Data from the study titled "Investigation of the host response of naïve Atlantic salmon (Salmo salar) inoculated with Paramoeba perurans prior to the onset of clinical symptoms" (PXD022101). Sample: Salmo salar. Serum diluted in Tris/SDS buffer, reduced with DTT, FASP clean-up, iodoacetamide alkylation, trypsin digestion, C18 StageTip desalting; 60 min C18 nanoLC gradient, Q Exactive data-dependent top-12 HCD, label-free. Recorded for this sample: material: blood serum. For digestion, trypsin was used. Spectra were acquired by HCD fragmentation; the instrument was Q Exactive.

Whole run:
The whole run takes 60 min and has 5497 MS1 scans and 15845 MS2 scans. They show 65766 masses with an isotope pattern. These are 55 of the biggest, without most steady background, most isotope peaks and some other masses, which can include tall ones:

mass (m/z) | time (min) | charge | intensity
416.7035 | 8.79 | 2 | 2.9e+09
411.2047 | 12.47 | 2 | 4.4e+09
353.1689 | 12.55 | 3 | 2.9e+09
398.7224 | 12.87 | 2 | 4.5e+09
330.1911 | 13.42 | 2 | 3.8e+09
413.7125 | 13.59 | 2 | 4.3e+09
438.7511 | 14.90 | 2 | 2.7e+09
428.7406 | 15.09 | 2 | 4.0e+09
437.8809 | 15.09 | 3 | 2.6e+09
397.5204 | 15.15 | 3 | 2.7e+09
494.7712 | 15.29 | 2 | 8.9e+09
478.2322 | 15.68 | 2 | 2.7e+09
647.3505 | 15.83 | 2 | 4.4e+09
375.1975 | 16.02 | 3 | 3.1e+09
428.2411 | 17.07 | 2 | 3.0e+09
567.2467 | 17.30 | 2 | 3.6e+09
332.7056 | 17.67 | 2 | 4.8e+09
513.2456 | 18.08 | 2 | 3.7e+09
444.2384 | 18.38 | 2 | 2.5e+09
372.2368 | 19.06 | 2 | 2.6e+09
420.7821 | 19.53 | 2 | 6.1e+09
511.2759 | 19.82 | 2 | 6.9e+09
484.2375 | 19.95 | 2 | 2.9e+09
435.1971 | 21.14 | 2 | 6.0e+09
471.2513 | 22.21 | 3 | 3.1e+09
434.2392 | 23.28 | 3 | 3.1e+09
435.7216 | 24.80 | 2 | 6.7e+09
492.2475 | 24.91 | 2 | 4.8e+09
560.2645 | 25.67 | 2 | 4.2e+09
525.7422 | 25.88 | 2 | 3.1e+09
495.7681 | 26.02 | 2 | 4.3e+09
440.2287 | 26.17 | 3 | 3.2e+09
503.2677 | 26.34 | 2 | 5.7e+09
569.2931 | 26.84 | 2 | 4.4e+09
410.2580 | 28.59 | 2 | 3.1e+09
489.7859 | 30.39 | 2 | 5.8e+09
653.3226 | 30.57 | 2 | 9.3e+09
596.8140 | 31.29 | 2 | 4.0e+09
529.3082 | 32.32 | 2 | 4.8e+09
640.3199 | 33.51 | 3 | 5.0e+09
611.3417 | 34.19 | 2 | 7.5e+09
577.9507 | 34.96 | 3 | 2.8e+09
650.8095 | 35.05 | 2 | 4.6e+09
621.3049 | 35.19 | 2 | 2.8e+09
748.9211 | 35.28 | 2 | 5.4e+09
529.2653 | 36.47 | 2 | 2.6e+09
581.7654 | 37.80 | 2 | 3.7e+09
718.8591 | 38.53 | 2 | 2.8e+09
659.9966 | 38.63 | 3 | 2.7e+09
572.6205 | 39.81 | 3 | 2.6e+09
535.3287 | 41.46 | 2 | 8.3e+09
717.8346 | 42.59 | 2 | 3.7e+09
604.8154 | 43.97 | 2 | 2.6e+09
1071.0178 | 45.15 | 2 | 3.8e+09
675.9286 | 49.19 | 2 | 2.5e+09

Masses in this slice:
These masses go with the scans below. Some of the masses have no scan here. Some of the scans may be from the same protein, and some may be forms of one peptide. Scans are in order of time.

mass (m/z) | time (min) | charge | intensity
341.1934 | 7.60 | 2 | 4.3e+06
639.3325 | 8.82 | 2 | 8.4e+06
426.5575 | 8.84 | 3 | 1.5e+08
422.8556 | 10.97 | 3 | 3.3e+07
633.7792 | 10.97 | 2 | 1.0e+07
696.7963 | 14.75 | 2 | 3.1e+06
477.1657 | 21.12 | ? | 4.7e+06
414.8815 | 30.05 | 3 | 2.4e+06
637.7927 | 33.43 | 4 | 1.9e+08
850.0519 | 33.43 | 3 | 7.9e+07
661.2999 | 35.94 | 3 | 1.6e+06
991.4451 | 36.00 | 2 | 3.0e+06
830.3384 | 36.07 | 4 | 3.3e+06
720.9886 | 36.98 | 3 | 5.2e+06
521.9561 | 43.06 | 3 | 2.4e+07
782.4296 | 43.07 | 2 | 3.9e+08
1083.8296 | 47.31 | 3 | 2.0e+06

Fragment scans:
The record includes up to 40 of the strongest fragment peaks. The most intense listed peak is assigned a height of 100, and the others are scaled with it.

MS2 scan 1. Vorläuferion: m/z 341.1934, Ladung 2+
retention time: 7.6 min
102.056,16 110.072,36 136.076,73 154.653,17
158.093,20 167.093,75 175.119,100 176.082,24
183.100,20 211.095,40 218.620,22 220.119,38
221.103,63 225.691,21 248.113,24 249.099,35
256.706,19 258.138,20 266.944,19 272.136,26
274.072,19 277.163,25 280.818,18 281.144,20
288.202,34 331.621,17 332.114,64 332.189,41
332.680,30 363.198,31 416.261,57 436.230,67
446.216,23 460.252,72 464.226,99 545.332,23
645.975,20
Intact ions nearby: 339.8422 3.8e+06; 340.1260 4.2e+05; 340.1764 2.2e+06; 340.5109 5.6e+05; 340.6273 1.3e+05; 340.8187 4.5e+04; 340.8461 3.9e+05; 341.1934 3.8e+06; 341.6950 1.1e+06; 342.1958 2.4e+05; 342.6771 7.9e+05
Candidate: no confident match

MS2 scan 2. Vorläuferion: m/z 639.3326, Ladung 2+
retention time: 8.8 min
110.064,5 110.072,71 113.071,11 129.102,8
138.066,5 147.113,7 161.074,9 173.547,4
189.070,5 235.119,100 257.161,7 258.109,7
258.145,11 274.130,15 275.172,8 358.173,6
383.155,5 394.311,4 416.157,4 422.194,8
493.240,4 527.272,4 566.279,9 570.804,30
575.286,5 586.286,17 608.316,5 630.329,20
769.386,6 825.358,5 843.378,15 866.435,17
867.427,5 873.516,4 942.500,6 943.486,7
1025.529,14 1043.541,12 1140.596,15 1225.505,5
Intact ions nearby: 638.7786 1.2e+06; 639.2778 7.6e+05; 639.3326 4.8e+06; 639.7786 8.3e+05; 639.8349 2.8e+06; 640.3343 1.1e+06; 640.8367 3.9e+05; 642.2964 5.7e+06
Candidate: HPTGLRPEDQK (high, 99%)
Protein: Plasma retinol-binding protein II (LOC106578982, A0A1S3NEB8)
Matched peaks: 235.119 [b2] | 110.072 [imm. H] | 570.804 [y10++] | 630.329 [p-H2O++] | 1140.596 [y10] | 1025.529 [y9-H2O] | 1043.541 [y9] | 258.145 [y2-NH3] | 566.279 [b10++] | 275.172 [y2] | 129.102 [y1-H2O] | 257.161 [y2-H2O] | 147.113 [y1] | 942.500 [y8] | 493.240 [b9-H2O++]

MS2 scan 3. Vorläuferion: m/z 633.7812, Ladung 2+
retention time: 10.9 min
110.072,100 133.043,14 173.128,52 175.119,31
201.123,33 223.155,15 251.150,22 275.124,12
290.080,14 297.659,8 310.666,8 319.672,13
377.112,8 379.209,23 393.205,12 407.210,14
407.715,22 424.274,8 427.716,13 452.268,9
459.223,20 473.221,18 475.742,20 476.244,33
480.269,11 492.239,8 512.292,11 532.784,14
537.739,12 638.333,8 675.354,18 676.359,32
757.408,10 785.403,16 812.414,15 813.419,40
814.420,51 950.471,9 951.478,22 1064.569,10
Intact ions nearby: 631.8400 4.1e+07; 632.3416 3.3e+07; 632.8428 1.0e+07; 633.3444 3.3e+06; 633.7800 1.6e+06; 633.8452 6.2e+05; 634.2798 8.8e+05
Candidate: RVSHTGFC[+57.0215]ESS (high, 99%)
Protein: Plasma retinol-binding protein II (LOC106578982, A0A1S3NEB8)
Matched peaks: 110.072 [imm. H] | 473.221 [b8++] | 785.403 [b7] | 133.043 [imm. C(cam)] | 319.672 [b6++] | 393.205 [b7++] | 537.739 [b9++] | 480.269 [b4] | 757.408 [a7] | 452.268 [a4] | 377.112 [int(C[+57.0215]ES)] | 310.666 [b6-H2O++] | 638.333 [b6]

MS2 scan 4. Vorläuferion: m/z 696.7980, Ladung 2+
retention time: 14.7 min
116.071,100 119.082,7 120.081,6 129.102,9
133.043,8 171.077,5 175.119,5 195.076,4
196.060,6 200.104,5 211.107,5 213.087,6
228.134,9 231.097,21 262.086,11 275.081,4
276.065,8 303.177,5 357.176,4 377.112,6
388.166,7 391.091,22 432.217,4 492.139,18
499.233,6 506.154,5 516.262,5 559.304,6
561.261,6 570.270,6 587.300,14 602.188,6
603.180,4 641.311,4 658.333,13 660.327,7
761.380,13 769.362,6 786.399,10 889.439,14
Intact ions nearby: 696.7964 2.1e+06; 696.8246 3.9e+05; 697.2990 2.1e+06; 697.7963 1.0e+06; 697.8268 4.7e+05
Candidate: KC[+57.0215]NLAAQTC[+57.0215]DDP (high, 99%)
Protein: Granulins (GRN, C0HA53)
Matched peaks: 116.071 [y1] | 391.091 [int(C[+57.0215]DD)] | 231.097 [y2] | 492.139 [int(TC[+57.0215]DD)] | 587.300 [b5] | 658.333 [b6] | 262.086 [int(TC[+57.0215])] | 786.399 [b7] | 228.134 [int(NL)] | 133.043 [imm. C(cam)] | 276.065 [int(C[+57.0215]D)] | 388.166 [int(C[+57.0215]NL)] | 769.362 [b7-NH3] | 570.270 [b5-NH3] | 213.087 [y2-H2O] | 559.304 [a5] | 377.112 [int(TC[+57.0215]D)] | 499.233 [b4-NH3] | 516.262 [b4] | 200.104 [int(AQ)] | 506.154 [y4] | 275.081 [int(C[+57.0215]N)] | 641.311 [b6-NH3]

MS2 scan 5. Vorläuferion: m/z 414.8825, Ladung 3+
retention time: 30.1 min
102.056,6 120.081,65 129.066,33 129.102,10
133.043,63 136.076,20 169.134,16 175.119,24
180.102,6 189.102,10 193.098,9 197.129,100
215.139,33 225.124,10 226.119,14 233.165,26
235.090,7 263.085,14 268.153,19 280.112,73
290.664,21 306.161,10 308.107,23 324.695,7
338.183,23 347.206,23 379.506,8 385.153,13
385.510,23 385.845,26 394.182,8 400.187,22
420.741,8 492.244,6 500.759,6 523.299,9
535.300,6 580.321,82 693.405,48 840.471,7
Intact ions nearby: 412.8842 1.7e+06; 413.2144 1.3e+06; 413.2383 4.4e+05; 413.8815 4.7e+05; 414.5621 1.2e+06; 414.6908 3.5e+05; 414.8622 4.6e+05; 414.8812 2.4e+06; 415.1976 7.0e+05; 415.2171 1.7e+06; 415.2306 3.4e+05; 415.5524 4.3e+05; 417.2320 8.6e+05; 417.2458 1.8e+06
Candidate: EIC[+57.0215]FLGK[+57.0215]YR (fairly high, 90%)
Protein: Plasma retinol-binding protein II (LOC106578982, A0A1S3NEB8)
Matched peaks: 580.321 [y4] | 280.112 [int(C[+57.0215]F-CO)] | 120.081 [imm. F] | 133.043 [imm. C(cam)] | 693.405 [y5] | 215.139 [a2] | 175.119 [y1] | 338.183 [y2] | 308.107 [int(C[+57.0215]F)] | 347.206 [y5++] | 290.664 [y4++] | 136.076 [imm. Y] | 385.153 [b3-H2O] | 225.124 [b2-H2O] | 523.299 [y3] | 420.741 [y6++] | 840.471 [y6] | 102.056 [a1] | 492.244 [y7-NH3++] | 500.759 [y7++]

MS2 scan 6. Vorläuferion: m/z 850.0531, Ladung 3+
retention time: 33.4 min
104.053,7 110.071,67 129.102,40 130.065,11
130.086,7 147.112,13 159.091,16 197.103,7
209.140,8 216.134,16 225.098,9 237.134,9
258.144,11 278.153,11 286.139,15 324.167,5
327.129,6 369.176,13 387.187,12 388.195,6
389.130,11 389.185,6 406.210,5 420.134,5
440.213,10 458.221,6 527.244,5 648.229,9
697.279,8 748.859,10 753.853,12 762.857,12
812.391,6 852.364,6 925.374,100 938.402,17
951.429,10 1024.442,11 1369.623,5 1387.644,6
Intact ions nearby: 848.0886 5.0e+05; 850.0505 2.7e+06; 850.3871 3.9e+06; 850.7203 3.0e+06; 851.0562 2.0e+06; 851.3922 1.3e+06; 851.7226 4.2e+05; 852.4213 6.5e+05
Candidate: DGITASKPEGTGWSHVPMC[+57.0215]MQMK (high, 99%)
Protein: Fish-egg lectin isoform X1 (fel, A0ABM3F1X3)
Matched peaks: 925.374 [y7] | 110.071 [imm. H] | 129.102 [y1-H2O] | 938.402 [y16++] | 216.134 [int(SK)] | 159.091 [imm. W] | 286.139 [b3] | 147.112 [y1] | 369.176 [b4-H2O] | 762.857 [b15++] | 387.187 [b4] | 753.853 [b15-H2O++] | 278.153 [y2] | 1024.442 [y8] | 389.130 [int(PMC[+57.0215])] | 258.144 [a3] | 440.213 [b5-H2O] | 225.098 [int(SH)] | 237.134 [int(HV)] | 648.229 [int(PMC[+57.0215]MQ)] | 209.140 [int(HV-CO)] | 697.279 [y5] | 197.103 [int(SH-CO)] | 104.053 [imm. M] | 130.086 [y1-NH3] | 458.221 [b5] | 812.391 [b16++] | 1387.644 [b14] | 389.185 [y3-NH3] | 406.210 [y3] | 420.134 [int(C[+57.0215]MQ)] | 527.244 [b6-H2O] | 1369.623 [b14-H2O] | 324.167 [int(SHV)]

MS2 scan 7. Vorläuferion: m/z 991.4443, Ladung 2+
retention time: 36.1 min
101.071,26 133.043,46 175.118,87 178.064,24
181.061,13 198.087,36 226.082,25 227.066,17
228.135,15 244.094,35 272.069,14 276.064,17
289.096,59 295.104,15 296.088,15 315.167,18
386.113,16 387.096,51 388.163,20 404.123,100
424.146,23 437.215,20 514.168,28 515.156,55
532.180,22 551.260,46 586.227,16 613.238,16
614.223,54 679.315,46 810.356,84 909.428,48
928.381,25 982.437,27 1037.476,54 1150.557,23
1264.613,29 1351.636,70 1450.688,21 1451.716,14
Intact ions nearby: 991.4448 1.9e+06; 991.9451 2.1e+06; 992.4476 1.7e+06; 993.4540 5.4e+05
Candidate: QDC[+57.0215]QVSNIQVMQNFDR (high, 99%)
Protein: Plasma retinol-binding protein II (LOC106578982, A0A1S3NEB8)
Matched peaks: 404.123 [b3] | 175.118 [y1] | 810.356 [y6] | 1351.636 [y11] | 289.096 [int(C[+57.0215]Q)] | 515.156 [b4-NH3] | 1037.476 [y8] | 614.223 [b5-NH3] | 387.096 [b3-NH3] | 909.428 [y7] | 679.315 [y5] | 551.260 [y4] | 133.043 [imm. C(cam)] | 244.094 [b2] | 1264.613 [y10] | 514.168 [b4-H2O] | 982.437 [p-H2O++] | 101.071 [a1] | 226.082 [b2-H2O] | 928.381 [b8-NH3] | 1150.557 [y9] | 532.180 [b4] | 1450.688 [y12] | 388.163 [int(C[+57.0215]QV)] | 437.215 [y3] | 315.167 [int(QVS)] | 227.066 [b2-NH3] | 276.064 [int(DC[+57.0215])] | 386.113 [b3-H2O] | 613.238 [b5-H2O] | 228.135 [int(QV)]

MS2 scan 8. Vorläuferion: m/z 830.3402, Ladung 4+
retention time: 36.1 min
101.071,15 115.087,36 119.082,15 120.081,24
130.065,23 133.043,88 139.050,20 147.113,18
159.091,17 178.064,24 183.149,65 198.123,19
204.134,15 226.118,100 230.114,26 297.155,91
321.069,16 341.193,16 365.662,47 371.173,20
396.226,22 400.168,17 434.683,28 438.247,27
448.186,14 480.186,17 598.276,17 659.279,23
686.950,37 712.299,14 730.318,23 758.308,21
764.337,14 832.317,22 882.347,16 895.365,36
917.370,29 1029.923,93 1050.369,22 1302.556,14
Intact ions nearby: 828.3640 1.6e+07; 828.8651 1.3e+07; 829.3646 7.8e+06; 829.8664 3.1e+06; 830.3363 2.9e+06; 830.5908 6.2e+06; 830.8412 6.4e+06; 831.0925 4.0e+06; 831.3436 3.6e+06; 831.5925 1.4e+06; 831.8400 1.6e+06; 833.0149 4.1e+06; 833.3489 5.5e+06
Candidate: TQEGGWAC[+57.0215]C[+57.0215]PLPQAVC[+57.0215]C[+57.0215]SDFVHC[+57.0215]C[+57.0215]PHGK (high, 99%)
Protein: Granulins (GRN, C0HA53)
Matched peaks: 226.118 [int(PQ)] | 1029.923 [y17++] | 297.155 [int(PQA)] | 133.043 [imm. C(cam)] | 686.950 [y17+++] | 895.365 [y7] | 917.370 [y15++] | 438.247 [y4] | 230.114 [b2] | 120.081 [imm. F] | 659.279 [b6] | 730.318 [b7] | 1050.369 [b9] | 396.226 [int(PQAV)] | 832.317 [y13++] | 758.308 [y6] | 371.173 [int(C[+57.0215]PL)] | 198.123 [int(PQ-CO)] | 147.113 [y1] | 159.091 [imm. W] | 598.276 [y5] | 321.069 [int(C[+57.0215]C[+57.0215])] | 341.193 [y3] | 101.071 [imm. Q] | 204.134 [y2] | 712.299 [b7-H2O] | 448.186 [y7++]

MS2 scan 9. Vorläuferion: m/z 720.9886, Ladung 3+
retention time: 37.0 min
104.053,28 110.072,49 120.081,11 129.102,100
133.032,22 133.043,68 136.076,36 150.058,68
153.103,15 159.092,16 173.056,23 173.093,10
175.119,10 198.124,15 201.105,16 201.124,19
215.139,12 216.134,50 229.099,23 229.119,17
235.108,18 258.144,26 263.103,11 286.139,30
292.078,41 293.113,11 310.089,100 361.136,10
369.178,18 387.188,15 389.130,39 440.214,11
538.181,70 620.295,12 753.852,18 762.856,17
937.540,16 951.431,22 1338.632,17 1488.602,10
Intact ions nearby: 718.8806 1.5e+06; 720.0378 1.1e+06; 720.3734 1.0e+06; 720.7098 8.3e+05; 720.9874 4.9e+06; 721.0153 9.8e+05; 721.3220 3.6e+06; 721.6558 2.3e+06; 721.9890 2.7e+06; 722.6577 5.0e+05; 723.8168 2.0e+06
Against scan 6, the neutral mass is about 387.19 Da lighter. Shared peaks include scan 6's b3, b4 and b15++. Moved by the same mass: that scan's y5 to 310.089 (y2 here), y7 to 538.181 (y4 here).
Candidate: DGITASKPEGTGWSHVPMC[+57.0215]M (fairly high, 90%)
Protein: Fish-egg lectin isoform X1 (fel, A0ABM3F1X3)
Matched peaks: 310.089 [y2] | 538.181 [y4] | 150.058 [y1] | 133.043 [imm. C(cam)] | 216.134 [int(SK)] | 110.072 [imm. H] | 292.078 [y2-H2O] | 389.130 [int(PMC[+57.0215])] | 286.139 [b3] | 104.053 [imm. M] | 258.144 [a3] | 229.099 [int(PM)] | 173.056 [b2] | 369.178 [b4-H2O] | 753.852 [b15-H2O++] | 762.856 [b15++] | 201.105 [int(PM-CO)] | 159.092 [imm. W] | 198.124 [int(SK-H2O)] | 387.188 [b4] | 215.139 [int(IT)] | 440.214 [b5-H2O] | 173.093 [int(TA)] | 1488.602 [y13]

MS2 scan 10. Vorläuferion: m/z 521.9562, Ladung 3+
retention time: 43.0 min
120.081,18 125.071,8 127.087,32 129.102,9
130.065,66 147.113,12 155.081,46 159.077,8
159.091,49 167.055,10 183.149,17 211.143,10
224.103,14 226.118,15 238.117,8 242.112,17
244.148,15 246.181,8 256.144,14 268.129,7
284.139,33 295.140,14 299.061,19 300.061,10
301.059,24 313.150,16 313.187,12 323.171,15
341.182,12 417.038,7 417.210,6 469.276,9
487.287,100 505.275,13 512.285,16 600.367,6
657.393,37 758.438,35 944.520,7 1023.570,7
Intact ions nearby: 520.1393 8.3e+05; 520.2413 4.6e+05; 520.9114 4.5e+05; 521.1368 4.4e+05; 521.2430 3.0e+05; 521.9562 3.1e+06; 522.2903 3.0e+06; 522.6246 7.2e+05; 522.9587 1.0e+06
Candidate: GPASPLPWTGLPGSVK (high, 99%)
Protein: Fish-egg lectin isoform X1 (fel, A0ABM3F1X3)
Matched peaks: 487.287 [y5] | 159.091 [imm. W] | 155.081 [b2] | 657.393 [y7] | 758.438 [y8] | 284.139 [int(PW)] | 127.087 [a2] | 242.112 [int(PGS)] | 183.149 [int(PL-CO)] | 512.285 [y10-H2O++] | 313.150 [b4] | 226.118 [b3] | 244.148 [y5++] | 256.144 [int(PW-CO)] | 224.103 [int(PGS-H2O)] | 295.140 [b4-H2O] | 505.275 [b6-H2O] | 147.113 [y1] | 341.182 [int(PGSV)] | 211.143 [int(PL)] | 129.102 [y1-H2O] | 469.276 [y5-H2O] | 246.181 [y2] | 159.077 [int(AS)] | 1023.570 [y10-H2O] | 944.520 [y9] | 600.367 [y6]

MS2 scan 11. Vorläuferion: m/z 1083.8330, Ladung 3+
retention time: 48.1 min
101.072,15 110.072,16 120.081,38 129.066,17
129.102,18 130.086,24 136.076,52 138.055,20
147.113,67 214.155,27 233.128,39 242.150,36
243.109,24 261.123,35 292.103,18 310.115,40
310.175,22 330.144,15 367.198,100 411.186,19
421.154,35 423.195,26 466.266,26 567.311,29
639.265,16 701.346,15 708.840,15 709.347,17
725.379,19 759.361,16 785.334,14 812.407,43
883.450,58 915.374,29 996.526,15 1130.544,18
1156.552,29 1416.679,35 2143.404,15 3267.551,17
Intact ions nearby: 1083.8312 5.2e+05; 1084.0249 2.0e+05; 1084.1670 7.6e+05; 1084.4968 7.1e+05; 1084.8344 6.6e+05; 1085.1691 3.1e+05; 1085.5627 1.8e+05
Candidate: QLDAGGDQFVVGANMNDTPYC[+57.0215]LASSATVGYK (high, 99%)
Protein: Fish-egg lectin isoform X1 (fel, A0ABM3F1X3)
Matched peaks: 367.198 [y3] | 147.113 [y1] | 883.450 [y9] | 136.076 [imm. Y] | 812.407 [y8] | 233.128 [int(PY-CO)] | 120.081 [imm. F] | 242.150 [b2] | 261.123 [int(PY)] | 1416.679 [y13] | 421.154 [int(PYC[+57.0215])] | 1156.552 [y11] | 567.311 [y5] | 915.374 [b9-NH3] | 214.155 [a2] | 466.266 [y4] | 130.086 [y1-NH3] | 243.109 [int(GAN)] | 310.175 [y2] | 725.379 [y7] | 411.186 [b4-NH3] | 129.102 [y1-H2O] | 1130.544 [b11] | 129.066 [int(AG)] | 709.347 [y13++ iso1] | 759.361 [y14++] | 639.265 [b7-H2O] | 101.072 [a1] | 996.526 [y10] | 708.840 [y13++] | 785.334 [b8]

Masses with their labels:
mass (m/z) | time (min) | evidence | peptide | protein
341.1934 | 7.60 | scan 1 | unknown | -
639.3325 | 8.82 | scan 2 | HPTGLRPEDQK | Plasma retinol-binding protein II (A0A1S3NEB8)
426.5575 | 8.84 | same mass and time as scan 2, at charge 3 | HPTGLRPEDQK | Plasma retinol-binding protein II (A0A1S3NEB8)
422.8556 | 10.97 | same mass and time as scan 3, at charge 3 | RVSHTGFC[+57.0215]ESS | Plasma retinol-binding protein II (A0A1S3NEB8)
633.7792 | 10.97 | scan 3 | RVSHTGFC[+57.0215]ESS | Plasma retinol-binding protein II (A0A1S3NEB8)
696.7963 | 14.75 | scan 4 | KC[+57.0215]NLAAQTC[+57.0215]DDP | GRN
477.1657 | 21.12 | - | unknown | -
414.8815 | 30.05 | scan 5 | EIC[+57.0215]FLGK[+57.0215]YR | Plasma retinol-binding protein II (A0A1S3NEB8)
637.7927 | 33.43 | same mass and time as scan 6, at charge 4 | DGITASKPEGTGWSHVPMC[+57.0215]MQMK | fel
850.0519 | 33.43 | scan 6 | DGITASKPEGTGWSHVPMC[+57.0215]MQMK | fel
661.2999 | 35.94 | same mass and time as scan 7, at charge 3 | QDC[+57.0215]QVSNIQVMQNFDR | Plasma retinol-binding protein II (A0A1S3NEB8)
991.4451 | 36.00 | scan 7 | QDC[+57.0215]QVSNIQVMQNFDR | Plasma retinol-binding protein II (A0A1S3NEB8)
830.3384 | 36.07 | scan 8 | TQEGGWAC[+57.0215]C[+57.0215]PLPQAVC[+57.0215]C[+57.0215]SDFVHC[+57.0215]C[+57.0215]PHGK | GRN
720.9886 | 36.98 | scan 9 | DGITASKPEGTGWSHVPMC[+57.0215]M | fel
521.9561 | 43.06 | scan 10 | GPASPLPWTGLPGSVK | fel
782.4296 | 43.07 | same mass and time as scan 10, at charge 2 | GPASPLPWTGLPGSVK | fel
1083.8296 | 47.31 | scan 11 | QLDAGGDQFVVGANMNDTPYC[+57.0215]LASSATVGYK | fel

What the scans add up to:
- Scans 2, 3, 5 and 7: 4 peptides of Plasma retinol-binding protein II (LOC106578982, A0A1S3NEB8). These scans cover residues 17-32, 155-165 and 173-192 of its 192 residues.
- Scans 4 and 8: 2 peptides of Granulins (GRN, C0HA53). These scans cover residues 304-343 of its 899 residues.
- Scans 6, 9, 10 and 11: 4 peptides of Fish-egg lectin isoform X1 (fel, A0ABM3F1X3). These scans cover residues 101-147 and 210-232 of its 255 residues.